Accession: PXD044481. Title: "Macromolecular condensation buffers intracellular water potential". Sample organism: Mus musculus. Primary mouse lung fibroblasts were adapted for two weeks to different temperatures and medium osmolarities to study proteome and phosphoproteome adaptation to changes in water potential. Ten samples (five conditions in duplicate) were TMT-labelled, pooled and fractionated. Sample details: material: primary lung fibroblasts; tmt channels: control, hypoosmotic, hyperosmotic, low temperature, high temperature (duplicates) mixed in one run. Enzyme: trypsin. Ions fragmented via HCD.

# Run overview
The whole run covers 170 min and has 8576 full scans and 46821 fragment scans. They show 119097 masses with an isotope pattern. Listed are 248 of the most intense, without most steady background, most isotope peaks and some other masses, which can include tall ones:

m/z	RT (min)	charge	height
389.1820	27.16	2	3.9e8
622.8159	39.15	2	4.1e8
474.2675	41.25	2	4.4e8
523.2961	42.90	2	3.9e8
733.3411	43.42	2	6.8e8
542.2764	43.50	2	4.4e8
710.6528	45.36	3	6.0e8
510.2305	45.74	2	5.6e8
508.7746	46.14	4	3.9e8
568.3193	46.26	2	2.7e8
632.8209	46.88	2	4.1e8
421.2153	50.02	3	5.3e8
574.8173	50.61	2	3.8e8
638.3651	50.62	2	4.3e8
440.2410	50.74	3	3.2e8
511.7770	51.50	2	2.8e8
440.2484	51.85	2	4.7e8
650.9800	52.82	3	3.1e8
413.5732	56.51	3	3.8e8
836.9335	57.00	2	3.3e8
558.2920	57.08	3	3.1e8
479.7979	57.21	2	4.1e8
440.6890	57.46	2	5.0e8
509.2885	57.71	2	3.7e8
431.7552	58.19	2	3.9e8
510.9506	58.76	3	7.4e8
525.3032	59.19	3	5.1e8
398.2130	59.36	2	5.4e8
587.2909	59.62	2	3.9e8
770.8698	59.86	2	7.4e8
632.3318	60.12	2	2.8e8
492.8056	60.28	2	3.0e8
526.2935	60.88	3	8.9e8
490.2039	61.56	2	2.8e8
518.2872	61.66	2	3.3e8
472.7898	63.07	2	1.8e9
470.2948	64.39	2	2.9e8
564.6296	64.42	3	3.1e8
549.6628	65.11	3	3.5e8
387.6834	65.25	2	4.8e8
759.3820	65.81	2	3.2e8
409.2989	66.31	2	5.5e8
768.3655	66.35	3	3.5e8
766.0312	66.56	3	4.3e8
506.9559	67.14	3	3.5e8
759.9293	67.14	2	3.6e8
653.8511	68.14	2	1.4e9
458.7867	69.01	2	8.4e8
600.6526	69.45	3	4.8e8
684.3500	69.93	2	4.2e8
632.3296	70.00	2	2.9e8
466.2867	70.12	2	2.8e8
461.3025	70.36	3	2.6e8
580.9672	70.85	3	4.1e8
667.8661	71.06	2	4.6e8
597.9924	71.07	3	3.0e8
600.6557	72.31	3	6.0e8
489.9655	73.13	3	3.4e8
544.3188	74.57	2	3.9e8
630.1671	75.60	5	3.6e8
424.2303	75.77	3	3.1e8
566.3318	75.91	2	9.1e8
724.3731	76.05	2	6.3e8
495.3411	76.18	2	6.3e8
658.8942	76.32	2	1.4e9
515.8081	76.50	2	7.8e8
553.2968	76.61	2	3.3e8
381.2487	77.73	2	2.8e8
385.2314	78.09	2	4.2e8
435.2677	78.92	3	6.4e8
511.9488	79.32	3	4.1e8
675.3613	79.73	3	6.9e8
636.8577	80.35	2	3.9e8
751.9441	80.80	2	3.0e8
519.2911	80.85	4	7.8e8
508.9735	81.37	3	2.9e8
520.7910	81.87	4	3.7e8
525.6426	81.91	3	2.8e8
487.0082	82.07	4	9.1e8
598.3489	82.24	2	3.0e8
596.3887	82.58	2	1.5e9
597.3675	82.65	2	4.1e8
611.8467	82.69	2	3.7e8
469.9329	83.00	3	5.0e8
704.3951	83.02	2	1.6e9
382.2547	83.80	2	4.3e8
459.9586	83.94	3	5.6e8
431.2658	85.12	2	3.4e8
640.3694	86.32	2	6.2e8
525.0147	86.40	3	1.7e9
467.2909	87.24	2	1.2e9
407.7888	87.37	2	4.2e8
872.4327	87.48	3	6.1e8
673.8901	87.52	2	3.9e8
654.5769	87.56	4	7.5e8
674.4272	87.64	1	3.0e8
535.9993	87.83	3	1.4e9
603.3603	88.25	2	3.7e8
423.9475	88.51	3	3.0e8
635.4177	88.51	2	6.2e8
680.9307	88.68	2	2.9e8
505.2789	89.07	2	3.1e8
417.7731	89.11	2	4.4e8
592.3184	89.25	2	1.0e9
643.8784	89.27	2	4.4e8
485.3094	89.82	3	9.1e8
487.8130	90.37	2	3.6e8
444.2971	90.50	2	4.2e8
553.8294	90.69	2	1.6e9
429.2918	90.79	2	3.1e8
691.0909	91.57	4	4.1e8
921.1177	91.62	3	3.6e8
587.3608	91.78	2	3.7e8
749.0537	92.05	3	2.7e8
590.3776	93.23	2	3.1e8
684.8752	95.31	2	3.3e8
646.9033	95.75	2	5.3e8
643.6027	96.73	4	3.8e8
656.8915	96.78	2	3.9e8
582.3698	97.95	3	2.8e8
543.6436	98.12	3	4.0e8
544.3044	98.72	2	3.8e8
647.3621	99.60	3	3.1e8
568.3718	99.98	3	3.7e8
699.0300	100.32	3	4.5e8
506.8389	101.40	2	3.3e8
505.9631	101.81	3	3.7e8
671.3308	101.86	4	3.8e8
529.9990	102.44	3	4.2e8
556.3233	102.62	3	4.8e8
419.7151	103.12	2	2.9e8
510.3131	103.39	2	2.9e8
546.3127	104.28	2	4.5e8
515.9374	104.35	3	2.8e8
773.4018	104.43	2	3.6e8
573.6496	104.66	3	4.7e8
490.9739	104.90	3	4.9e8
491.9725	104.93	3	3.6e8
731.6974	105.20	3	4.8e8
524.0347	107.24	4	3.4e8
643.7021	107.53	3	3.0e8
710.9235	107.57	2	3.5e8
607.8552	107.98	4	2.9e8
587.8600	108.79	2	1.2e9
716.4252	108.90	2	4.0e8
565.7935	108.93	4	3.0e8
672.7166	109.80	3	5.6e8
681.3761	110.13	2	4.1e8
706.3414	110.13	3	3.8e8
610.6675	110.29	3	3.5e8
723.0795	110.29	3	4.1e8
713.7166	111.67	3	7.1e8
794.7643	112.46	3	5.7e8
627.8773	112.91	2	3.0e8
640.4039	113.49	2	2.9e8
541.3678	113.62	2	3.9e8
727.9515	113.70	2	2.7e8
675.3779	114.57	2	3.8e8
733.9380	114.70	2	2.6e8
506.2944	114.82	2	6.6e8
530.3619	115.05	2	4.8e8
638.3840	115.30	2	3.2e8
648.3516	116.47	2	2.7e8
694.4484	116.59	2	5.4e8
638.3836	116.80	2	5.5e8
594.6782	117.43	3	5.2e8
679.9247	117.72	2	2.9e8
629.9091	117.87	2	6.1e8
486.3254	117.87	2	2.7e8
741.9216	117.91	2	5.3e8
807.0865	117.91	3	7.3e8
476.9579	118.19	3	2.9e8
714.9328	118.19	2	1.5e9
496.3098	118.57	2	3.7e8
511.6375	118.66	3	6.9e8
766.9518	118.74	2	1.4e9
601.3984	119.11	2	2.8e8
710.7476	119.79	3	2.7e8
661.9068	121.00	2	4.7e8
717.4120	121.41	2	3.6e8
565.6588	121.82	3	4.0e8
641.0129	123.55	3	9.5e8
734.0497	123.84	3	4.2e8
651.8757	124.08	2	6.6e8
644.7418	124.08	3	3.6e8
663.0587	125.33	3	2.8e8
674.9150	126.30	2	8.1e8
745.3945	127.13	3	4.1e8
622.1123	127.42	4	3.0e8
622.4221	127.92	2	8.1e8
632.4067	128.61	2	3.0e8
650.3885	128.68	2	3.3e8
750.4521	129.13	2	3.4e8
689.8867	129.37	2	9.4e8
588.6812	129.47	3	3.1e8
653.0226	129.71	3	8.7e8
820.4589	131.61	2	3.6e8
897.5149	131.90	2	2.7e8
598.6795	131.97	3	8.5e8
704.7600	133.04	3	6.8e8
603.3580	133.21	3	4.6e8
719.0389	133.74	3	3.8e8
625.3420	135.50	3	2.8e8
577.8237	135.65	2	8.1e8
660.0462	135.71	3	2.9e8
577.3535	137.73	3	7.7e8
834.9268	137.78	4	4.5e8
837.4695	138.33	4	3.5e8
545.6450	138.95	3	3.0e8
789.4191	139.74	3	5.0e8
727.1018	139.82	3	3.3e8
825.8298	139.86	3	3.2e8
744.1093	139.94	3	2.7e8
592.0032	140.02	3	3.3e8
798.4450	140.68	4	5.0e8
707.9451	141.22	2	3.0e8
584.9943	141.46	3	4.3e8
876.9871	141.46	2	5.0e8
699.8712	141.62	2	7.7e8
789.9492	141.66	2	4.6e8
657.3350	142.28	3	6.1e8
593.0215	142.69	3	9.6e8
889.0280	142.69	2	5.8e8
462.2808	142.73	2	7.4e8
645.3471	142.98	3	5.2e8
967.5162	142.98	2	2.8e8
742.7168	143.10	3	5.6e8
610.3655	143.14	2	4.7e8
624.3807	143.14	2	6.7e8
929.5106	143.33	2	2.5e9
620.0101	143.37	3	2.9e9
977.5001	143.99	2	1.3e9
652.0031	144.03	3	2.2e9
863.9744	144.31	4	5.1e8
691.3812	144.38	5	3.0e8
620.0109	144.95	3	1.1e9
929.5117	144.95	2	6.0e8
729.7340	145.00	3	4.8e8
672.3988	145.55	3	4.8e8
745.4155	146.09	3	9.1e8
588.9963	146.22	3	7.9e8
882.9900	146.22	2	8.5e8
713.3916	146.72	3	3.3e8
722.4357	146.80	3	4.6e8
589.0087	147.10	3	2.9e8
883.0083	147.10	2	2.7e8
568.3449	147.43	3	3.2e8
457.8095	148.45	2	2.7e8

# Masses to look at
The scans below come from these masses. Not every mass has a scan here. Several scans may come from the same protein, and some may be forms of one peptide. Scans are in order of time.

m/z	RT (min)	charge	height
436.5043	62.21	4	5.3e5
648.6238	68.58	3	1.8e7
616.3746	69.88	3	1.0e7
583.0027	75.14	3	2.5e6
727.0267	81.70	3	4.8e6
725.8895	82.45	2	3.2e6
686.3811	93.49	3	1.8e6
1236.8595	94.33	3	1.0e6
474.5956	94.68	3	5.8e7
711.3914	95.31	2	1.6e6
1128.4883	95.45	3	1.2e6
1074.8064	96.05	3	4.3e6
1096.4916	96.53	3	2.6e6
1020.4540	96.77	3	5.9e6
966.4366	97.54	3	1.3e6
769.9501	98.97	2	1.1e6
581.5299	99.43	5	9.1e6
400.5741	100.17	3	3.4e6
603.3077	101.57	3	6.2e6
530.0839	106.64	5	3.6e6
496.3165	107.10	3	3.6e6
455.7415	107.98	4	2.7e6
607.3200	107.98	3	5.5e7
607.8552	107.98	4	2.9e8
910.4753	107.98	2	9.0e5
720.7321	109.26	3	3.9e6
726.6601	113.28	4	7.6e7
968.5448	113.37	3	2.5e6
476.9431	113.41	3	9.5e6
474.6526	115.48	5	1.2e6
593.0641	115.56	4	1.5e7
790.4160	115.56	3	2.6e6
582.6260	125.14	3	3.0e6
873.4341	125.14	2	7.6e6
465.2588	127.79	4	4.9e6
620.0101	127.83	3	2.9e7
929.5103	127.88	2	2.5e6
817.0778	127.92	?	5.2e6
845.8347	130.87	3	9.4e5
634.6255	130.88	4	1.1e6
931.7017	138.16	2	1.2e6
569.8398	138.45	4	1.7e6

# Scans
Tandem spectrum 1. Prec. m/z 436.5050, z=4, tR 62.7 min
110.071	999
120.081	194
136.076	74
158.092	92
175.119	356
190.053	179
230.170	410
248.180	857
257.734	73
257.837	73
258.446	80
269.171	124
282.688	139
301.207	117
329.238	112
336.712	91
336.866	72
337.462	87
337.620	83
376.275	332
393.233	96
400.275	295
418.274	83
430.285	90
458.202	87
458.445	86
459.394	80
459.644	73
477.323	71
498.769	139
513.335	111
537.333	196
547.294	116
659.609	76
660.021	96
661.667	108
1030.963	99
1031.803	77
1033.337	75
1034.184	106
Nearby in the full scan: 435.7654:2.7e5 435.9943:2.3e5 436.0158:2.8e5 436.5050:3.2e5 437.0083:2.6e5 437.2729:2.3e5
Explained peaks: y1 +K(+229.16) 376.275, y2 +H 513.335, y6++ 498.769, y7++ +P 547.294, b1 +(+229.16)-A 301.207, b2 +V 400.275, b3 +H 537.333, b3++ 269.171, imm. H 110.071, tag ion 230.170
Sequence: (+229.16)-AVHIPPEEQHK(+229.16) (85%); none of these (15%)
Protein: Solute carrier family 38 member 10 (Slc38a10, Q5I012)

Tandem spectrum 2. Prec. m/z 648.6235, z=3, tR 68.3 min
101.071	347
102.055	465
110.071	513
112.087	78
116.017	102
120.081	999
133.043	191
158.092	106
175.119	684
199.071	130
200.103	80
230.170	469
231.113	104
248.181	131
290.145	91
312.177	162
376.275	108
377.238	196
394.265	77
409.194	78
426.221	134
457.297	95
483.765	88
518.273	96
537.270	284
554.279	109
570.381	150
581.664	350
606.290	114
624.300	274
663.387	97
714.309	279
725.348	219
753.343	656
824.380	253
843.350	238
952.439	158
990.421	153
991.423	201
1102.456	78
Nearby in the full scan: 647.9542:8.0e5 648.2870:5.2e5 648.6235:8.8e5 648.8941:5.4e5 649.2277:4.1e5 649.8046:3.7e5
Explained peaks: no assignments
Sequence: unassigned

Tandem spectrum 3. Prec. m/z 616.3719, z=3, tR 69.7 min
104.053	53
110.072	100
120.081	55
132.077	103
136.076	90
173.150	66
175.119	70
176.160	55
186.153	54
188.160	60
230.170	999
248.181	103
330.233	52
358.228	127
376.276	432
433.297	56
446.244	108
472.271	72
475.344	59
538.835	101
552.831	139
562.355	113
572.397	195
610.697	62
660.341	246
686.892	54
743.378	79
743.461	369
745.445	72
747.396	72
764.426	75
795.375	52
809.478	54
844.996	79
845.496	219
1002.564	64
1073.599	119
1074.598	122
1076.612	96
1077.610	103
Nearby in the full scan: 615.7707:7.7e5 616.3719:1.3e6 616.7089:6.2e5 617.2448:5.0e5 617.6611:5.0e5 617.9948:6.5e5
Explained peaks: y1 +K(+229.16) 376.276, y2 +V 475.344, y5 +PGN 743.461, y9++ 745.445, b1 +(+229.16)-Q 358.228, b2 +N 472.271, b4 +FQ 747.396, b5++ +K(+229.16) 552.831, b8++ +PGN 686.892, a1 330.233, parent-NH3+++ 610.697, imm. F 120.081, tag ion 230.170
Sequence: (+229.16)-QNFQK(+229.16)PGNVK(+229.16) (99%)
Protein: MICOS complex subunit Mic26 (Apoo, Q9DCZ4)

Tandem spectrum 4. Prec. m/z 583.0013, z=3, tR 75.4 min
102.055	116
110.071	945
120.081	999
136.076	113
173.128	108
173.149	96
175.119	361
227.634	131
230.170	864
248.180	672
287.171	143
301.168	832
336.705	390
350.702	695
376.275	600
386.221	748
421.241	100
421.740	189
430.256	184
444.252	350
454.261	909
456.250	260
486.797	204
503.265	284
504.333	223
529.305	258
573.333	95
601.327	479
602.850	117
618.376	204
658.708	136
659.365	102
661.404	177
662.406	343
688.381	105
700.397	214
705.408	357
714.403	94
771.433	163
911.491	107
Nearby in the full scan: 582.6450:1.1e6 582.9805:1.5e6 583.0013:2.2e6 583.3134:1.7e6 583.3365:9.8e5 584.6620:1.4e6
Explained peaks: y1 +K(+229.16) 376.275, y2 +Q 504.333, y3 +N 618.376, y4 +S 705.408, b2 +(+229.16)-SH 454.261, b2++ 227.634, b3 +F 601.327, b3++ 301.168, b4 +V 700.397, b4++ 350.702, b5 +A 771.433, b5++ 386.221, b6++ +A 421.740, y4-NH3 688.381, b7-H2O 911.491, b7-H2O++ 456.250, a3 573.333, imm. H 110.071, imm. F 120.081, tag ion 230.170
Sequence: (+229.16)-SHFVAASLSNQK(+229.16) (99%)
Protein: ATP-dependent RNA helicase DDX42 (Ddx42, Q810A7)

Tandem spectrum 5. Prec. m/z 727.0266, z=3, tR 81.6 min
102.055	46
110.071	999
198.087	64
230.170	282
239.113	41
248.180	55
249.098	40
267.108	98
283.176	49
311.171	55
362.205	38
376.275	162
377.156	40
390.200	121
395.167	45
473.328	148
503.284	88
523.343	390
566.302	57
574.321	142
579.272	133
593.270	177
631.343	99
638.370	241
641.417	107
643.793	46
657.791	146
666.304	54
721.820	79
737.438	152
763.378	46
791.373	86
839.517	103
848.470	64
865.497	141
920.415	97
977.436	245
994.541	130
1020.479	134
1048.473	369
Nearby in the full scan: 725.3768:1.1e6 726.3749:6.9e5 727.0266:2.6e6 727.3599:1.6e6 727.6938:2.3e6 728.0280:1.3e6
Explained peaks: y1 +K(+229.16) 376.275, y2 +F 523.343, y3 +D 638.370, y4 +V 737.438, y5 +Q 865.497, y6 +E 994.541, y7++ +H 566.302, b1 +(+229.16)-C(+57.02) 390.200, b2 +L 503.284, b3 +A 574.321, b4 +G 631.343, b5 +C(+57.02) 791.373, b6 +E 920.415, b7 +G 977.436, b8 +A 1048.473, b9++ +H 593.270, b10++ +E 657.791, b11++ +Q 721.820, y5-NH3 848.470, a1 362.205, a5 763.378, a8 1020.479, internal-HE-CO 239.113, internal-HE-H2O 249.098, internal-HE 267.108, internal-HEQ-H2O 377.156, internal-HEQ 395.167, imm. E 102.055, imm. H 110.071, tag ion 230.170
Sequence: (+229.16)-C(+57.02)LAGC(+57.02)EGAHEQVDFK(+229.16) (99%)
Protein: Endoplasmic reticulum protein SC65 (P3h4, Q8K2B0)

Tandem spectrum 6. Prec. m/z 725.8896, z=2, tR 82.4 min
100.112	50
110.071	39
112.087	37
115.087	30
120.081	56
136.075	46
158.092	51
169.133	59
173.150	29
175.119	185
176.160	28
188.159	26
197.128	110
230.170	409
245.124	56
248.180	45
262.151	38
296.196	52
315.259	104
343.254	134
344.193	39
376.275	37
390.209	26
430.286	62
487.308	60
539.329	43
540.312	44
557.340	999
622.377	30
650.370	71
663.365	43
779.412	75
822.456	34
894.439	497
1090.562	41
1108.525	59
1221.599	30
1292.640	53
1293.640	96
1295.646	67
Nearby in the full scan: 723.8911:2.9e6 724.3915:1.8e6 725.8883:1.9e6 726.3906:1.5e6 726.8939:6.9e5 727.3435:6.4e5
Explained peaks: y1 +R 175.119, y2 +S 262.151, y5 +PVV 557.340, y10 1108.525, b1 +(+229.16)-L 343.254, b2 +S 430.286, b3 +G 487.308, b4 +Y 650.370, b5 +E 779.412, b6 +D 894.439, b8 +PV 1090.562, y1-NH3 158.092, y2-NH3 245.124, y3-NH3 344.193, y5-H2O 539.329, y5-NH3 540.312, a1 315.259, a4 622.377, internal-PV-CO 169.133, internal-PV 197.128, internal-PVV 296.196, imm. R-NH3 112.087, imm. Y 136.075, tag ion 230.170
Sequence: (+229.16)-LSGYEDPVVSR (99%)
Protein: Prolyl 4-hydroxylase subunit alpha-1 (P4ha1, Q60715)

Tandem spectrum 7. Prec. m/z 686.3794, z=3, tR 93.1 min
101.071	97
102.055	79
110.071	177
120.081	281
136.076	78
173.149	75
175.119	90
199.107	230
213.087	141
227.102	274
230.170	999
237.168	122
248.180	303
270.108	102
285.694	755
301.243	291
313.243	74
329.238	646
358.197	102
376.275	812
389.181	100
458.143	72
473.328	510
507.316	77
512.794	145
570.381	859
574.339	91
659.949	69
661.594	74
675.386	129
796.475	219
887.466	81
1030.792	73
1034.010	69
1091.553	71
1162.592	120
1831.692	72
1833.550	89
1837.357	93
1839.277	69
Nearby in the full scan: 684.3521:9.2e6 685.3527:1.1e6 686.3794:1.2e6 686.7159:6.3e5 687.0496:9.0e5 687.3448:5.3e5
Explained peaks: y1 +K(+229.16) 376.275, y2 +P 473.328, y2++ 237.168, y3 +P 570.381, y3++ 285.694, y5 +PE 796.475, b3 +TDK(+229.16) 574.339, b4 +T 675.386, b6 +PD 887.466, b8 +GF 1091.553, b9 +A 1162.592, internal-TP 199.107, internal-PD 213.087, internal-PE 227.102, internal-PDG 270.108, imm. E 102.055, imm. F 120.081, tag ion 230.170
Sequence: TDK(+229.16)TPDGFAVPEPPK(+229.16) (99%)
Protein: ATP-dependent RNA helicase DDX42 (Ddx42, Q810A7)

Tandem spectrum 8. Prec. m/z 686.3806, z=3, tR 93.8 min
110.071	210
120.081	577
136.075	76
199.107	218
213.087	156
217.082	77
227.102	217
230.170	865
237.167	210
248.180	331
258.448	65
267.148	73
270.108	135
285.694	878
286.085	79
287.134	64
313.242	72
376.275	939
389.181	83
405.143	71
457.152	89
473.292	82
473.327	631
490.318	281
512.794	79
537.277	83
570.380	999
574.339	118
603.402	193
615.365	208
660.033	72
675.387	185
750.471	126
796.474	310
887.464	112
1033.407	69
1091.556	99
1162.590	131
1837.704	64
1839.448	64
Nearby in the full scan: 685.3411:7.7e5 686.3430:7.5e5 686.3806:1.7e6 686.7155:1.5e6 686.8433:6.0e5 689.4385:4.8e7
Same precursor as scan 7. Shared peaks include scan 7's b8, b9, y1, y2, y2++, y3, y3++ and y5.
Explained peaks: y1 +K(+229.16) 376.275, y2 +P 473.327, y2++ 237.167, y3 +P 570.380, y3++ 285.694, y5 +PE 796.474, b2 +TD 217.082, b3 +K(+229.16) 574.339, b4 +T 675.387, b6 +PD 887.464, b8 +GF 1091.556, b9 +A 1162.590, b8-H2O++ 537.277, internal-TP 199.107, internal-PD 213.087, internal-PE 227.102, internal-PDG 270.108, internal-DK(+229.16) 473.292, imm. F 120.081, tag ion 230.170
Sequence: TDK(+229.16)TPDGFAVPEPPK(+229.16) (99%)
Protein: ATP-dependent RNA helicase DDX42 (Ddx42, Q810A7)

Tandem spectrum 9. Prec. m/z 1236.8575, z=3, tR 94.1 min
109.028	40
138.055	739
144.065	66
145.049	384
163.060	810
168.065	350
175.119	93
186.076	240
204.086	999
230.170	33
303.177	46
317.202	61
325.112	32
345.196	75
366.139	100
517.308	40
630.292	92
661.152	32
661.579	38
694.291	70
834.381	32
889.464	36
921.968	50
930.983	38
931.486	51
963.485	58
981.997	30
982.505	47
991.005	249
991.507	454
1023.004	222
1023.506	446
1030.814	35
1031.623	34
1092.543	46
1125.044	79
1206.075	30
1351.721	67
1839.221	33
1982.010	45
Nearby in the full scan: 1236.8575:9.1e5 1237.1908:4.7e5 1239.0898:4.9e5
Explained peaks: no assignments
Sequence: unidentified

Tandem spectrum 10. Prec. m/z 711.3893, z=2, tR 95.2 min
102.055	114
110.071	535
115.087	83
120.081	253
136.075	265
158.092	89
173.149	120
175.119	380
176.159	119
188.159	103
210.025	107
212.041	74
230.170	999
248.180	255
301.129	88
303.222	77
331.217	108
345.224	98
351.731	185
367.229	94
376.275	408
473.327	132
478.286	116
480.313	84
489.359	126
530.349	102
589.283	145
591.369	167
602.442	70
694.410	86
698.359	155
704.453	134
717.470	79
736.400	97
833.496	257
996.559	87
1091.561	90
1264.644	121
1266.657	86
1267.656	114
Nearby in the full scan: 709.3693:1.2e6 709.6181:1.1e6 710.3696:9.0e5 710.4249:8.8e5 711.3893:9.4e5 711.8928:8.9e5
Explained peaks: y1 +R 175.119, y4 +YHN 589.283, y8 1091.561, b1 +(+229.16)-T 331.217, b2 +F 478.286, b3 +L 591.369, b4 +L 704.453, b5 +E 833.496, b6 +Y 996.559, y1-NH3 158.092, a1 303.222, imm. E 102.055, imm. H 110.071, imm. F 120.081, imm. Y 136.075, tag ion 230.170
Sequence: (+229.16)-TFLLEYHNR (99%)
Protein: Sorting nexin-6 (Snx6, Q6P8X1)

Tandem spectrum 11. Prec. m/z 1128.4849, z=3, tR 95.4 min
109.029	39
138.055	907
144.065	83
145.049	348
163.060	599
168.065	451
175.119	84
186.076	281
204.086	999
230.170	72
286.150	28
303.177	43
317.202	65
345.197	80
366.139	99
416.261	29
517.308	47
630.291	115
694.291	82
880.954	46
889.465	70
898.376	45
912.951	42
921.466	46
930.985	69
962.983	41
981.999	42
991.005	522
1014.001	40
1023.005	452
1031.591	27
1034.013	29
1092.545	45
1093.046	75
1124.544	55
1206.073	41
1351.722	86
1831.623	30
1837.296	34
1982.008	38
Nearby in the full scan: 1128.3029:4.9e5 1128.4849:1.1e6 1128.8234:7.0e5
Explained peaks: y1 +R 175.119, y2 +Q 303.177, y3 +I 416.261, y4 +T 517.308, b1 +(+229.16)-D 345.197, b4 +M(+15.99)SD 694.291, b6 +GF 898.376, y2-NH3 286.150, b4-CH4SO 630.291, a1 317.202, HexNAc fragment 138.055, HexNAc fragment 144.065, HexNAc-2H2O 168.065, HexNAc-H2O 186.076, HexNAc 204.086, HexHexNAc 366.139, Y0++ 921.466, Y1++ 1023.005, Y2++ 1124.544, tag ion 230.170
Sequence: (+229.16)-DM(+15.99)SDGFISN(+1540.53)LTIQR as its M+1 isotope (90%)
Protein: Prolyl 4-hydroxylase subunit alpha-1 (P4ha1, Q60715)

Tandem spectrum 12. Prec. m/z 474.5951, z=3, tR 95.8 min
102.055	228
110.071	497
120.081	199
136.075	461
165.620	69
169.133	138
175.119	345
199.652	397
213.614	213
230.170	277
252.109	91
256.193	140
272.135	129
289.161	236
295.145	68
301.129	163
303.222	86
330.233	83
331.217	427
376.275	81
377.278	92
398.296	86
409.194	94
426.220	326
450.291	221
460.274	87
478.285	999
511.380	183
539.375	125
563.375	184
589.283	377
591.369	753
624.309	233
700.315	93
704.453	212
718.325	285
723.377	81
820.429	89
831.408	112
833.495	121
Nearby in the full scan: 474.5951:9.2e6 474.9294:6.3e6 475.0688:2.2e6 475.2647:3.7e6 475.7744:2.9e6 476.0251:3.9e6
The same neutral mass as scan 10, at another charge. Recurring here: scan 10's b1, b2, b3, b4, b5, y1 and y4.
Explained peaks: y1 +R 175.119, y2 +N 289.161, y3 +H 426.220, y3++ 213.614, y4 +Y 589.283, y4++ 295.145, y5 +E 718.325, y6 +L 831.408, b1 +(+229.16)-T 331.217, b2 +F 478.285, b3 +L 591.369, b4 +L 704.453, b5 +E 833.495, y2-NH3 272.135, y3-NH3 409.194, y5-H2O 700.315, b2-H2O 460.274, a1 303.222, a2 450.291, a3 563.375, internal-HN 252.109, internal-YH 301.129, imm. E 102.055, imm. H 110.071, imm. F 120.081, imm. Y 136.075, tag ion 230.170
Sequence: (+229.16)-TFLLEYHNR (99%)
Protein: Sorting nexin-6 (Snx6, Q6P8X1)

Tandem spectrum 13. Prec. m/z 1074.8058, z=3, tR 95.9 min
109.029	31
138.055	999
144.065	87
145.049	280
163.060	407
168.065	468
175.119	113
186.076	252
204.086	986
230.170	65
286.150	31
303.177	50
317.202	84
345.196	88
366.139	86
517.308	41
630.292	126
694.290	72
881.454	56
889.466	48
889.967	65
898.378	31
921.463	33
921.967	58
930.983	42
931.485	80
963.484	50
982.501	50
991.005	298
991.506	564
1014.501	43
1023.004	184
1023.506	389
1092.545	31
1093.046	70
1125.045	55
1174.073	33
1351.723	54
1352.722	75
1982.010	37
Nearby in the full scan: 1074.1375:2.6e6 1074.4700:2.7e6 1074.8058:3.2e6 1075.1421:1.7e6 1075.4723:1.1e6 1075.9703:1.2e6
Explained peaks: y1 +R 175.119, y2 +Q 303.177, y4 +TI 517.308, b1 +(+229.16)-D 345.196, b4 +M(+15.99)SD 694.290, b6 +GF 898.378, y2-NH3 286.150, b4-CH4SO 630.292, a1 317.202, HexNAc fragment 138.055, HexNAc fragment 144.065, HexNAc-2H2O 168.065, HexNAc-H2O 186.076, HexNAc 204.086, HexHexNAc 366.139, Y0++ 921.463, Y1++ 1023.004, tag ion 230.170, Y0++ 13C 921.967, Y1++ 13C 1023.506
Sequence: (+229.16)-DM(+15.99)SDGFISN(+1378.48)LTIQR as its M+2 isotope (90%)
Protein: Prolyl 4-hydroxylase subunit alpha-1 (P4ha1, Q60715)

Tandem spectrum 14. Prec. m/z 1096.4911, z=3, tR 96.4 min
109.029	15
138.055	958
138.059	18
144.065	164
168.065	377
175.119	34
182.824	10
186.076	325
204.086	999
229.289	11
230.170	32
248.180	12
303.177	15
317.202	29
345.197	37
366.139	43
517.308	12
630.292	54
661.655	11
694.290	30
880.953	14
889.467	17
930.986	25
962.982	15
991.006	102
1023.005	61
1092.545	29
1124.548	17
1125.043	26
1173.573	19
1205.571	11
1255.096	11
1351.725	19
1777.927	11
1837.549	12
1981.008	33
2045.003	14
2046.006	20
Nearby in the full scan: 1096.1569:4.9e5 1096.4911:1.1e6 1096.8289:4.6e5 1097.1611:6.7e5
Explained peaks: y1 +R 175.119, y2 +Q 303.177, y4 +TI 517.308, b1 +(+229.16)-D 345.197, b4 +M(+15.99)SD 694.290, b4-CH4SO 630.292, a1 317.202, HexNAc fragment 138.055, HexNAc fragment 144.065, HexNAc-2H2O 168.065, HexNAc-H2O 186.076, HexNAc 204.086, HexHexNAc 366.139, Y1++ 1023.005, Y2++ 1124.548, Y3++ 1205.571, Y1 2045.003, tag ion 230.170, Y2++ 13C 1125.043, Y1 13C 2046.006
Sequence: (+229.16)-DM(+15.99)SDGFISNLTIQR carrying about 1445 Da of N-glycan of unsettled composition, taking the precursor as the M+1 isotope peak (90%)
Protein: Prolyl 4-hydroxylase subunit alpha-1 (P4ha1, Q60715)

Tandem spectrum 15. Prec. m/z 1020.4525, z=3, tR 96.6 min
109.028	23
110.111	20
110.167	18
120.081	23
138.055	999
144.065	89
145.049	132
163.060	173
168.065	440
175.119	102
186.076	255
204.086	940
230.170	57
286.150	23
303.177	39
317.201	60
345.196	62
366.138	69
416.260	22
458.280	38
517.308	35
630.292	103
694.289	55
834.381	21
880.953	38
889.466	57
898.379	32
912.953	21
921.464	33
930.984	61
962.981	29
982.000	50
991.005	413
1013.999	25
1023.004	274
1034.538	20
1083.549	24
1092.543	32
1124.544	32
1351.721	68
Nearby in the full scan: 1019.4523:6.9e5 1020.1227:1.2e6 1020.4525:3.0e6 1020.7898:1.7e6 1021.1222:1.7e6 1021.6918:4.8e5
Explained peaks: y1 +R 175.119, y2 +Q 303.177, y3 +I 416.260, y4 +T 517.308, b1 +(+229.16)-D 345.196, b4 +M(+15.99)SD 694.289, b6 +GF 898.379, y2-NH3 286.150, b4-CH4SO 630.292, b6-CH4SO 834.381, a1 317.201, HexNAc fragment 138.055, HexNAc fragment 144.065, HexNAc-2H2O 168.065, HexNAc-H2O 186.076, HexNAc 204.086, HexHexNAc 366.138, Y0++ 921.464, Y1++ 1023.004, Y2++ 1124.544, imm. F 120.081, tag ion 230.170
Sequence: (+229.16)-DM(+15.99)SDGFISN(+1216.42)LTIQR as its M+1 isotope (90%)
Protein: Prolyl 4-hydroxylase subunit alpha-1 (P4ha1, Q60715)

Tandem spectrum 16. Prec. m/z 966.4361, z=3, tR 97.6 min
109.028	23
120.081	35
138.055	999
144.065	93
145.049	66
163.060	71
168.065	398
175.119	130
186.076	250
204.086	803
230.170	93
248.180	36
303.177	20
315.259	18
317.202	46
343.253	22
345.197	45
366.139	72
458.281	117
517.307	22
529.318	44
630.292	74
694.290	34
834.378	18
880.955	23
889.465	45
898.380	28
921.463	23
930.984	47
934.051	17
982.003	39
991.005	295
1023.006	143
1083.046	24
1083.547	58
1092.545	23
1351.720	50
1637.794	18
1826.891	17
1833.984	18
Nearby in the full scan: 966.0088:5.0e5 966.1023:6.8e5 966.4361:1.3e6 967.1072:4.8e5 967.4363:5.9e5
Explained peaks: y1 +R 175.119, y2 +Q 303.177, y4 +TI 517.307, b1 +(+229.16)-D 345.197, b4 +M(+15.99)SD 694.290, b6 +GF 898.380, b4-CH4SO 630.292, b6-CH4SO 834.378, a1 317.202, HexNAc fragment 138.055, HexNAc fragment 144.065, HexNAc-2H2O 168.065, HexNAc-H2O 186.076, HexNAc 204.086, HexHexNAc 366.139, Y0++ 921.463, Y1++ 1023.006, imm. F 120.081, tag ion 230.170
Sequence: (+229.16)-DM(+15.99)SDGFISN(+1054.37)LTIQR as its M+1 isotope (90%)
Protein: Prolyl 4-hydroxylase subunit alpha-1 (P4ha1, Q60715)

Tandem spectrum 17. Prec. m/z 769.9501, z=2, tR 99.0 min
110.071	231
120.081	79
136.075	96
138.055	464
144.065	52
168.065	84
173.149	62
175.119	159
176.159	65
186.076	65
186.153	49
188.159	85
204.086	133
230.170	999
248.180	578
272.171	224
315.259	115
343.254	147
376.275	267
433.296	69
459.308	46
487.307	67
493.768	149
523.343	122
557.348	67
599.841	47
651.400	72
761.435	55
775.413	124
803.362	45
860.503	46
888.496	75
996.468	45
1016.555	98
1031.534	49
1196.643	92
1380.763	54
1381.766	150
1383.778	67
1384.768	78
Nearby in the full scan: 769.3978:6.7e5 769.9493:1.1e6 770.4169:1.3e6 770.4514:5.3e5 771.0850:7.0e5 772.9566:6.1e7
Explained peaks: y1 +K(+229.16) 376.275, y2 +F 523.343, y3 +Q 651.400, y9 1196.643, b1 +(+229.16)-L 343.254, b3 +GS 487.307, b6 +SSN 775.413, b7 +L 888.496, b8 +Q 1016.555, a1 315.259, a3 459.308, a7 860.503, parent-NH3++ 761.435, imm. F 120.081, tag ion 230.170
Sequence: (+229.16)-LGSSSNLQFK(+229.16) (99%)
Protein: Disks large homolog 5 (Dlg5, E9Q9R9)

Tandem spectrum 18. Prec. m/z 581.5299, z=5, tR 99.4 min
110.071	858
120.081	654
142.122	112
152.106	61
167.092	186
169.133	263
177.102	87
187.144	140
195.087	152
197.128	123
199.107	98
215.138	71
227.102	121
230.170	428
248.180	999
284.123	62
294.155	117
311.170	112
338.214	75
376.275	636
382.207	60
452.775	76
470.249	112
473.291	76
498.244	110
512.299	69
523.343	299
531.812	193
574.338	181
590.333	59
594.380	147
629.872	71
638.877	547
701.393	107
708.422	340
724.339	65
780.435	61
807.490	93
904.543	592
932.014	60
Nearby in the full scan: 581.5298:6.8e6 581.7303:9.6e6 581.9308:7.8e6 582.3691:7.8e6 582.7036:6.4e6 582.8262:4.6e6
Explained peaks: y1 +K(+229.16) 376.275, y2 +F 523.343, y3 +A 594.380, y4 +N 708.422, y5 +V 807.490, y6 +P 904.543, y6++ 452.775, y11++ 701.393, b8++ 638.877, b11++ +PEG 780.435, b14++ +FVG 932.014, b8-H2O++ 629.872, internal-GH-CO 167.092, internal-PV-CO 169.133, internal-GH 195.087, internal-PV 197.128, internal-PE-CO 199.107, internal-PE 227.102, internal-PEG 284.123, internal-VGH 294.155, internal-PVN 311.170, internal-PVNA 382.207, internal-K(+229.16)D 473.291, internal-TK(+229.16)D 574.338, imm. H 110.071, imm. F 120.081, tag ion 230.170
Sequence: (+229.16)-LTSTATK(+229.16)DPEGFVGHPVNAFK(+229.16) (99%)
Protein: Prolyl 4-hydroxylase subunit alpha-1 (P4ha1, Q60715)

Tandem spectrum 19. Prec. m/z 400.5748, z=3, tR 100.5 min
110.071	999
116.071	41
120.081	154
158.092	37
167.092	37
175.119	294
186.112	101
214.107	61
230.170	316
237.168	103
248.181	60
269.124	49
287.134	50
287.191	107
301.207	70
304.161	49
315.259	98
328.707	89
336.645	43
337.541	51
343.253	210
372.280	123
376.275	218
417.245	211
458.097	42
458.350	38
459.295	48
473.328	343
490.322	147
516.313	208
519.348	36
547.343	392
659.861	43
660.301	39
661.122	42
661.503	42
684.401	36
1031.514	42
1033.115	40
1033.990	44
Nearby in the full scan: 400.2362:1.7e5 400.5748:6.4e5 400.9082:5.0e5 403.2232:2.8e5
Explained peaks: y1 +R 175.119, y2 +E 304.161, y3 +L 417.245, y4 +V 516.313, b1 +(+229.16)-L 343.253, b2 +F 490.322, b3 +G 547.343, b4 +H 684.401, y1-NH3 158.092, y2-NH3 287.134, a1 315.259, a3 519.348, imm. H 110.071, imm. F 120.081, tag ion 230.170
Sequence: (+229.16)-LFGHVLER (99%)
Protein: Endoplasmic reticulum protein SC65 (P3h4, Q8K2B0)

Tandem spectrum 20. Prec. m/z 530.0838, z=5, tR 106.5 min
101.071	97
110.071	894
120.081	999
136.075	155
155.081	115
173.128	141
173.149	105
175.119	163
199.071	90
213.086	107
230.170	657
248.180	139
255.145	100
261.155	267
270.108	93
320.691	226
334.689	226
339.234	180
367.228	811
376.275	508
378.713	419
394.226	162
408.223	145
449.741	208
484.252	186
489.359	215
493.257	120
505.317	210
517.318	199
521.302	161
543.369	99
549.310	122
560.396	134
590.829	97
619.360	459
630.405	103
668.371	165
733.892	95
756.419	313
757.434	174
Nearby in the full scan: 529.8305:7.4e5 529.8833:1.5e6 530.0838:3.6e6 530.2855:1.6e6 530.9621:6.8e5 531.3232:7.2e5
Explained peaks: y1 +K(+229.16) 376.275, y2 +E 505.317, y3 +N 619.360, y4 +H 756.419, y4++ 378.713, y7++ +DLI 549.310, b1 +(+229.16)-H 367.228, b3 +PG 521.302, b3++ 261.155, b4 +F 668.371, b4++ 334.689, b5++ +F 408.223, y8-H2O++ 590.829, b6-H2O++ 449.741, b7-H2O++ 493.257, a1 339.234, internal-PG 155.081, imm. Q 101.071, imm. H 110.071, imm. F 120.081, tag ion 230.170
Sequence: (+229.16)-HPGFFTSIGQM(+15.99)TDLIHNEK(+229.16) (90%)
Protein: Prolyl 4-hydroxylase subunit alpha-1 (P4ha1, Q60715)

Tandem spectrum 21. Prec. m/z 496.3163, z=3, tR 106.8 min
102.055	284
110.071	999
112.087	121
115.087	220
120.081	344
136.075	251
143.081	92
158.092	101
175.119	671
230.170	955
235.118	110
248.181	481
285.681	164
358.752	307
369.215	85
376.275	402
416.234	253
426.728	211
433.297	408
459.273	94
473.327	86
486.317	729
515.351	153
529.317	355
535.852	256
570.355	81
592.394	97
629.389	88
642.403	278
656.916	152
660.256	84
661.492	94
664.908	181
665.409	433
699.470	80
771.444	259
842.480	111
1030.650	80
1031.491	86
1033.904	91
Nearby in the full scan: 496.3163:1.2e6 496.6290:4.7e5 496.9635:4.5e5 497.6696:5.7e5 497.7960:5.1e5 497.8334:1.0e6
Explained peaks: y1 +R 175.119, y4++ +AIK(+229.16) 358.752, b2 +(+229.16)-GE 416.234, b3 +L 529.317, b4 +L 642.403, b5 +E 771.444, b6 +A 842.480, b8++ +IK(+229.16) 656.916, y1-NH3 158.092, y2-NH3 515.351, y4-NH3 699.470, imm. E 102.055, imm. R-NH3 112.087, tag ion 230.170
Sequence: (+229.16)-GELLEAIK(+229.16)R (99%)
Protein: Superoxide dismutase [Mn], mitochondrial (Sod2, P09671)

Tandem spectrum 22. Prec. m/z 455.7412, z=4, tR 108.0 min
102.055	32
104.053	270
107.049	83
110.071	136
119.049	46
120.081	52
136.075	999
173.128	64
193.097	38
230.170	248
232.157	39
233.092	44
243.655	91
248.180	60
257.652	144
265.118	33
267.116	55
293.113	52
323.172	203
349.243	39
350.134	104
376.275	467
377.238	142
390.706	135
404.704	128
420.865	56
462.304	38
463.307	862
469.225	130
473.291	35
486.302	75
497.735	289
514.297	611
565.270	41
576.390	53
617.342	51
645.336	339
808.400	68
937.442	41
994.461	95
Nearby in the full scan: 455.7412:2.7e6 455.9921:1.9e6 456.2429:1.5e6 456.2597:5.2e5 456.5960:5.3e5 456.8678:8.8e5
Explained peaks: y1 +K(+229.16) 376.275, y2 +S 463.307, y2++ 232.157, y3 +L 576.390, b1 +(+229.16)-F 377.238, b2 +H 514.297, b2++ 257.652, b3 +M 645.336, b3++ 323.172, b4 +Y 808.400, b4++ 404.704, b5 +E 937.442, b5++ 469.225, b6 +G 994.461, b6++ 497.735, a1 349.243, a2 486.302, a3 617.342, internal-YE-CO 265.118, internal-YE 293.113, internal-YEG 350.134, imm. E 102.055, imm. M 104.053, imm. H 110.071, imm. F 120.081, imm. Y 136.075, tag ion 230.170
Sequence: (+229.16)-FHMYEGYSLSK(+229.16) (99%)
Protein: Purine nucleoside phosphorylase (Pnp, P23492)

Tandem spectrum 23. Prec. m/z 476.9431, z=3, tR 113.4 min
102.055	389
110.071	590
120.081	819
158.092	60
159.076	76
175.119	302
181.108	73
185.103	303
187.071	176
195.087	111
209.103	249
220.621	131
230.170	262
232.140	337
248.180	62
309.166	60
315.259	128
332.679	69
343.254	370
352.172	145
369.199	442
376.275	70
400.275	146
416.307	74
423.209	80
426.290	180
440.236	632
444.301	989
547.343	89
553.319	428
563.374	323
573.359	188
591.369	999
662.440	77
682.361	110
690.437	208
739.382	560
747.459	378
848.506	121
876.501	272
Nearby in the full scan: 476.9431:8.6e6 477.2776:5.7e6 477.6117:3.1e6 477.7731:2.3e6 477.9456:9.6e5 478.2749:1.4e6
Explained peaks: y1 +R 175.119, y2 +G 232.140, y3 +H 369.199, y3++ 185.103, y4 +A 440.236, y4++ 220.621, y5 +L 553.319, y6 +E 682.361, y7 +G 739.382, b1 +(+229.16)-L 343.254, b2 +T 444.301, b3 +F 591.369, b4 +V 690.437, b5 +G 747.459, b6 +E 876.501, y1-NH3 158.092, y3-NH3 352.172, y4-NH3 423.209, y6-H2O++ 332.679, b2-H2O 426.290, b3-H2O 573.359, a1 315.259, a2 416.307, a3 563.374, a4 662.440, a6 848.506, internal-GE-CO 159.076, internal-AH-CO 181.108, internal-GE 187.071, internal-HG 195.087, internal-AH 209.103, imm. E 102.055, imm. H 110.071, imm. F 120.081, tag ion 230.170
Sequence: (+229.16)-LTFVGELAHGR (99%)
Protein: Endoplasmic reticulum mannosyl-oligosaccharide 1,2-alpha-mannosidase (Man1b1, A2AJ15)

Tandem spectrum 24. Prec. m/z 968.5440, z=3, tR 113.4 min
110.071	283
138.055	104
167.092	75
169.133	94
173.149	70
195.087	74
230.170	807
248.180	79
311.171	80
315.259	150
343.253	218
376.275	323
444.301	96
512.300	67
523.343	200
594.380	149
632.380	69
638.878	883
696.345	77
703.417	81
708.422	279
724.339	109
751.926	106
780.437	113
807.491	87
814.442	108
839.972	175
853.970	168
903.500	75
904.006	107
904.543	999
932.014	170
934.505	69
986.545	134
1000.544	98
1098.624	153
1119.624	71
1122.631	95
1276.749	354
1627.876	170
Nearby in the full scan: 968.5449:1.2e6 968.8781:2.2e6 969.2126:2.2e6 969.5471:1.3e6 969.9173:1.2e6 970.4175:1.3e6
Same neutral mass as scan 18, in a different charge state, but 14 min later. Recurring here: scan 18's b11++, b14++, y1, y2, y3, y4, y5 and y6.
Explained peaks: y1 +K(+229.16) 376.275, y2 +F 523.343, y3 +A 594.380, y4 +N 708.422, y5 +V 807.491, y6 +P 904.543, y8 +GH 1098.624, y13 1627.876, y13++ 814.442, b1 +(+229.16)-L 343.253, b2 +T 444.301, b4 +ST 632.380, b5 +A 703.417, b8 +TK(+229.16)D 1276.749, b8++ 638.878, b10++ +PE 751.926, b11++ +G 780.437, b12++ +F 853.970, b13++ +V 903.500, b14++ +G 932.014, b15++ +H 1000.544, a1 315.259, internal-GH-CO 167.092, internal-GH 195.087, internal-PVN 311.171, imm. H 110.071, tag ion 230.170, b13++ 13C 904.006
Sequence: (+229.16)-LTSTATK(+229.16)DPEGFVGHPVNAFK(+229.16) (99%)
Protein: Prolyl 4-hydroxylase subunit alpha-1 (P4ha1, Q60715)

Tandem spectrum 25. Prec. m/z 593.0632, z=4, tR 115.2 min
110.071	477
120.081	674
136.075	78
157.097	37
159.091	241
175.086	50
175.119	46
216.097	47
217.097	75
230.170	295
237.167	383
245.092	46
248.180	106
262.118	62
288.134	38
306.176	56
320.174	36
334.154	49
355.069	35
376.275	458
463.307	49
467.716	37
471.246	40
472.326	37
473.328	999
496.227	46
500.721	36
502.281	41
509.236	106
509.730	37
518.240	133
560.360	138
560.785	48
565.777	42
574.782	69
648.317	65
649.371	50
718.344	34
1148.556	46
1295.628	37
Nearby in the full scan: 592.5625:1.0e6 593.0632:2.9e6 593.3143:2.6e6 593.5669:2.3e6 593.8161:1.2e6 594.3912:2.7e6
Explained peaks: y1 +K(+229.16) 376.275, y2 +P 473.328, y2++ 237.167, y3 +S 560.360, b2 +FN 262.118, b9++ 467.716, b10++ +T 518.240, b11 +I 1148.556, b11++ 574.782, b12 +F 1295.628, b12++ 648.317, b2-NH3 245.092, b10-H2O++ 509.236, b10-NH3++ 509.730, b11-H2O++ 565.777, internal-TN 216.097, internal-WT 288.134, internal-FW 334.154, imm. H 110.071, imm. F 120.081, imm. W 159.091, tag ion 230.170
Sequence: FNGGGHINHTIFWTNLSPK(+229.16) (90%)
Protein: Superoxide dismutase [Mn], mitochondrial (Sod2, P09671)

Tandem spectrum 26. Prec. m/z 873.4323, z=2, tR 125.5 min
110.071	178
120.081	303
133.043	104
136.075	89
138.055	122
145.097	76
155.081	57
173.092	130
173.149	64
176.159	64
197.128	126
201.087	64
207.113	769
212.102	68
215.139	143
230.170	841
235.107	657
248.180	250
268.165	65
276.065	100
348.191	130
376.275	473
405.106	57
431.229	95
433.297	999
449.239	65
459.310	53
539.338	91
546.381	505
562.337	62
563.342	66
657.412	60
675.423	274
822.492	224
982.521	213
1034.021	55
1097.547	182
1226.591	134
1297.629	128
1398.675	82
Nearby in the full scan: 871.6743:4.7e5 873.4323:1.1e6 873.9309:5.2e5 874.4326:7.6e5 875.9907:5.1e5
Explained peaks: y1 +K(+229.16) 376.275, y2 +G 433.297, y3 +L 546.381, y4 +E 675.423, y5 +F 822.492, y6 +C(+57.02) 982.521, y7 +D 1097.547, y8 +E 1226.591, y9 +A 1297.629, y10 +T 1398.675, b2 +SF 235.107, b3 +L 348.191, b4 +T 449.239, y4-H2O 657.412, b4-H2O 431.229, a2 207.113, internal-TA-CO 145.097, internal-TA-H2O 155.081, internal-TA 173.092, internal-LT-H2O 197.128, internal-AE 201.087, internal-LT 215.139, internal-DC(+57.02) 276.065, internal-EDC(+57.02) 405.106, imm. F 120.081, imm. C(cam) 133.043, tag ion 230.170
Sequence: SFLTAEDC(+57.02)FELGK(+229.16) (99%)
Protein: Prolyl 4-hydroxylase subunit alpha-1 (P4ha1, Q60715)

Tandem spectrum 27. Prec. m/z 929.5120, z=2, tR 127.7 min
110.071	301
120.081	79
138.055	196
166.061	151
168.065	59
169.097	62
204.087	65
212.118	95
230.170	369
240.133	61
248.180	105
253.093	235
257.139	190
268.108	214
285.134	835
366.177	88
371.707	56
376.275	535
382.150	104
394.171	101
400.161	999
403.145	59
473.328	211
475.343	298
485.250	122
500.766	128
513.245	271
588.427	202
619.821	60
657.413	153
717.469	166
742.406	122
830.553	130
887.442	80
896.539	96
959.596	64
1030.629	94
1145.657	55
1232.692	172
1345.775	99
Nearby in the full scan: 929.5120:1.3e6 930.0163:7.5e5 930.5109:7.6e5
Explained peaks: y1 +K(+229.16) 376.275, y2 +V 475.343, y3 +I 588.427, y4 +E 717.469, y5 +I 830.553, y6 +E 959.596, y7 +A 1030.629, y8 +D 1145.657, y9 +S 1232.692, y10 +I 1345.775, b2 +FH 285.134, b3 +D 400.161, b4 +I 513.245, b3-H2O 382.150, a2 257.139, a4 485.250, internal-HD 253.093, internal-HDI 366.177, internal-SDAE 403.145, imm. H 110.071, imm. F 120.081, tag ion 230.170
Sequence: FHDIISDAEIEIVK(+229.16) (99%)
Protein: Prolyl 4-hydroxylase subunit alpha-1 (P4ha1, Q60715)

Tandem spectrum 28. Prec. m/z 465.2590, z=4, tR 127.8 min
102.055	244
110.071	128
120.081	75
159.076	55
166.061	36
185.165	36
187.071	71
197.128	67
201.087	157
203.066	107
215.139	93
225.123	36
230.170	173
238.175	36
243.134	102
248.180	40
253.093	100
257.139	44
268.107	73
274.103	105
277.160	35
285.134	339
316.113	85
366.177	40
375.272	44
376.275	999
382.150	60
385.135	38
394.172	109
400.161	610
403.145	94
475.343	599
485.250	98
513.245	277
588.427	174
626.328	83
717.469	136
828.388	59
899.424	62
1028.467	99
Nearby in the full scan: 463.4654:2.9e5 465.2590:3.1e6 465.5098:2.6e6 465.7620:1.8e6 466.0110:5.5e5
The same neutral mass as scan 27, in a different charge state and at about the same time. Recurring here: scan 27's b2, b3, b4, y1, y2, y3 and y4.
Explained peaks: y1 +K(+229.16) 376.275, y2 +V 475.343, y2++ 238.175, y3 +I 588.427, y4 +E 717.469, b2 +FH 285.134, b3 +D 400.161, b4 +I 513.245, b5 +I 626.328, b7 +SD 828.388, b8 +A 899.424, b9 +E 1028.467, b3-H2O 382.150, a2 257.139, a4 485.250, internal-DA-CO 159.076, internal-DA 187.071, internal-AE 201.087, internal-SD 203.066, internal-EI-CO 215.139, internal-EI-H2O 225.123, internal-EI 243.134, internal-HD 253.093, internal-SDA 274.103, internal-DAE 316.113, internal-HDI 366.177, internal-SDAE 403.145, imm. E 102.055, imm. H 110.071, imm. F 120.081, tag ion 230.170
Sequence: FHDIISDAEIEIVK(+229.16) (99%)
Protein: Prolyl 4-hydroxylase subunit alpha-1 (P4ha1, Q60715)

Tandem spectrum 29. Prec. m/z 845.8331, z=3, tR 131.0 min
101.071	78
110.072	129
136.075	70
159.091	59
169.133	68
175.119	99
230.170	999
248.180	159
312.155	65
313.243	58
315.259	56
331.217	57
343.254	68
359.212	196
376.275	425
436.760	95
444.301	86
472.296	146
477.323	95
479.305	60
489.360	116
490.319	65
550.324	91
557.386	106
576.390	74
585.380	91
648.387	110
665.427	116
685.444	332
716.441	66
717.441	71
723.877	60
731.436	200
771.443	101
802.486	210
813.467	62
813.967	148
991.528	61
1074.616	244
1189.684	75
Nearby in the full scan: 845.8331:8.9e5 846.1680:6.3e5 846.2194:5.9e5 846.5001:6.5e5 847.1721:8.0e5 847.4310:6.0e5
Explained peaks: y1 +K(+229.16) 376.275, y2 +I 489.360, y7 1074.616, y8++ +K(+229.16) 716.441, b1 +(+229.16)-E 359.212, b2 +L 472.296, b3 +L 585.380, b5 +GE 771.443, b7 +YG 991.528, b9++ +LK(+229.16) 731.436, a1 331.217, a2 444.301, a3 557.386, imm. Q 101.071, imm. Y 136.075, tag ion 230.170
Sequence: (+229.16)-ELLGEYGLK(+229.16)PQC(+57.02)TVIK(+229.16) (99%)
Protein: Ubiquitin-like protein ISG15 (Isg15, Q64339)

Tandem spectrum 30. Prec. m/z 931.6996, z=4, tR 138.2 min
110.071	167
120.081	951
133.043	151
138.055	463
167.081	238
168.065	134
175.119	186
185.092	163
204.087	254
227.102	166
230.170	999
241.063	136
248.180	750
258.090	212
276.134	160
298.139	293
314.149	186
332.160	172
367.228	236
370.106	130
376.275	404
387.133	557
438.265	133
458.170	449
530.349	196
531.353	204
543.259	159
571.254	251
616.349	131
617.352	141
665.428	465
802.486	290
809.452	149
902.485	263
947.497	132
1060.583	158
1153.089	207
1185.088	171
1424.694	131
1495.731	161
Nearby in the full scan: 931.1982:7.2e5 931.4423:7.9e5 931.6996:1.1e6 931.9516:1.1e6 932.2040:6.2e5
Explained peaks: no assignments
Sequence: none found

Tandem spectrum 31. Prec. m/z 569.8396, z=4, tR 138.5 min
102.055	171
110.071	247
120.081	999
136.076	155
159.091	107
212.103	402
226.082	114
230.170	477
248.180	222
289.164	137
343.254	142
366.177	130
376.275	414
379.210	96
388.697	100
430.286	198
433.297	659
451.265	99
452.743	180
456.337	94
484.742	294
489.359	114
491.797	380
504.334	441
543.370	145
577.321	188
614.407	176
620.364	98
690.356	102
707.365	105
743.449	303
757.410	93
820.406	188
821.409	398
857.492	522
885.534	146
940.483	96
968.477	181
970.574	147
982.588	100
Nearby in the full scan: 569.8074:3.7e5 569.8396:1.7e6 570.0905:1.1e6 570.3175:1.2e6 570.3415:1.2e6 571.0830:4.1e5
Explained peaks: y1 +K(+229.16) 376.275, y2 +G 433.297, y3 +A 504.334, y8 885.534, y9 +P 982.588, y9++ 491.797, b1 +(+229.16)-I 343.254, b2 +L 456.337, b3 +S 543.370, b4 +A 614.407, b5 +E 743.449, b6 +N 857.492, b7 +I 970.574, internal-PGG 212.103, internal-PPGGG 366.177, imm. E 102.055, tag ion 230.170
Sequence: (+229.16)-ILSAENIPNLPPGGGLAGK(+229.16) (99%)
Protein: Protein phosphatase 1B (Ppm1b, P36993)

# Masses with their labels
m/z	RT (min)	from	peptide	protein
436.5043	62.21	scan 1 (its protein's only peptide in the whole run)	(+229.16)-AVHIPPEEQHK(+229.16)	Slc38a10 (rests on one peptide)
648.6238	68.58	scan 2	unlabelled	-
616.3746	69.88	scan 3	(+229.16)-QNFQK(+229.16)PGNVK(+229.16)	Apoo
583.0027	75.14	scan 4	(+229.16)-SHFVAASLSNQK(+229.16)	Ddx42
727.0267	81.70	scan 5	(+229.16)-C(+57.02)LAGC(+57.02)EGAHEQVDFK(+229.16)	P3h4
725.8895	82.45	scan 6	(+229.16)-LSGYEDPVVSR	P4ha1
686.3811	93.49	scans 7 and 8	TDK(+229.16)TPDGFAVPEPPK(+229.16)	Ddx42
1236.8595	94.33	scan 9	unlabelled	-
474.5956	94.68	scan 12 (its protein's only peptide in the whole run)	(+229.16)-TFLLEYHNR	Snx6 (rests on one peptide)
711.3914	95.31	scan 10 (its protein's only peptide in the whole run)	(+229.16)-TFLLEYHNR	Snx6 (rests on one peptide)
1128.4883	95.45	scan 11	(+229.16)-DM(+15.99)SDGFISN(+1540.53)LTIQR as its M+1 isotope	P4ha1
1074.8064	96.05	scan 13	(+229.16)-DM(+15.99)SDGFISN(+1378.48)LTIQR as its M+2 isotope	P4ha1
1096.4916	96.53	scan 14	(+229.16)-DM(+15.99)SDGFISNLTIQR carrying about 1445 Da of N-glycan of unsettled composition, taking the precursor as the M+1 isotope peak	P4ha1
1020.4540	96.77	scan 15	(+229.16)-DM(+15.99)SDGFISN(+1216.42)LTIQR as its M+1 isotope	P4ha1
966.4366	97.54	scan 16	(+229.16)-DM(+15.99)SDGFISN(+1054.37)LTIQR as its M+1 isotope	P4ha1
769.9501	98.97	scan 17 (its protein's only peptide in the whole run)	(+229.16)-LGSSSNLQFK(+229.16)	Dlg5 (rests on one peptide)
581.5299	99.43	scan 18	(+229.16)-LTSTATK(+229.16)DPEGFVGHPVNAFK(+229.16)	P4ha1
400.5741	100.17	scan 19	(+229.16)-LFGHVLER	P3h4
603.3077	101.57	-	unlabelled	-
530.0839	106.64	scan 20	(+229.16)-HPGFFTSIGQM(+15.99)TDLIHNEK(+229.16)	P4ha1
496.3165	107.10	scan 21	(+229.16)-GELLEAIK(+229.16)R	Sod2
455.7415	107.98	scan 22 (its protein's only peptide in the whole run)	(+229.16)-FHMYEGYSLSK(+229.16)	Pnp (rests on one peptide)
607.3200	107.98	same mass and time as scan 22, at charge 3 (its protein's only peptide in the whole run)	(+229.16)-FHMYEGYSLSK(+229.16)	Pnp (rests on one peptide)
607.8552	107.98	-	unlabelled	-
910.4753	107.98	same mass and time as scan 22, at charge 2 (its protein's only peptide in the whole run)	(+229.16)-FHMYEGYSLSK(+229.16)	Pnp (rests on one peptide)
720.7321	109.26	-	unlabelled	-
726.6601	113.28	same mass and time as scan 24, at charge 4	(+229.16)-LTSTATK(+229.16)DPEGFVGHPVNAFK(+229.16)	P4ha1
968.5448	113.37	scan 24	(+229.16)-LTSTATK(+229.16)DPEGFVGHPVNAFK(+229.16)	P4ha1
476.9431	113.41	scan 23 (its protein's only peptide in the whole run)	(+229.16)-LTFVGELAHGR	Man1b1 (rests on one peptide)
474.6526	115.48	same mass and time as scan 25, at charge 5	FNGGGHINHTIFWTNLSPK(+229.16)	Sod2
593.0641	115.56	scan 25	FNGGGHINHTIFWTNLSPK(+229.16)	Sod2
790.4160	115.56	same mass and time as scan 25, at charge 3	FNGGGHINHTIFWTNLSPK(+229.16)	Sod2
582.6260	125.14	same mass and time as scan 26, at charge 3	SFLTAEDC(+57.02)FELGK(+229.16)	P4ha1
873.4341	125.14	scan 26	SFLTAEDC(+57.02)FELGK(+229.16)	P4ha1
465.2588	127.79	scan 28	FHDIISDAEIEIVK(+229.16)	P4ha1
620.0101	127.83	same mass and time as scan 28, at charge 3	FHDIISDAEIEIVK(+229.16)	P4ha1
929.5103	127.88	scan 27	FHDIISDAEIEIVK(+229.16)	P4ha1
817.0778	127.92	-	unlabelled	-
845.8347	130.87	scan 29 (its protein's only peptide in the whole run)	(+229.16)-ELLGEYGLK(+229.16)PQC(+57.02)TVIK(+229.16)	Isg15 (rests on one peptide)
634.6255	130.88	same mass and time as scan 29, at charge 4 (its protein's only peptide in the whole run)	(+229.16)-ELLGEYGLK(+229.16)PQC(+57.02)TVIK(+229.16)	Isg15 (rests on one peptide)
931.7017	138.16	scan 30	unlabelled	-
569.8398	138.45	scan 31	(+229.16)-ILSAENIPNLPPGGGLAGK(+229.16)	Ppm1b

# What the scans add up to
- Scans 4, 7 and 8: 2 peptides of ATP-dependent RNA helicase DDX42 (Ddx42, Q810A7). These scans cover residues 710-721 and 907-921 of its 929 residues.
- Scans 5 and 19: 2 peptides of Endoplasmic reticulum protein SC65 (P3h4, Q8K2B0). These scans cover residues 111-118 and 247-261 of its 443 residues.
- Scans 6, 11, 13, 14, 15, 16, 18, 20, 24, 26, 27 and 28: 6 peptides of Prolyl 4-hydroxylase subunit alpha-1 (P4ha1, Q60715). These scans cover residues 18-36, 66-86, 105-118, 160-172, 340-353 and 386-396 of its 534 residues.
- Scans 21 and 25: 2 peptides of Superoxide dismutase [Mn], mitochondrial (Sod2, P09671). These scans cover residues 90-108 and 115-123 of its 222 residues.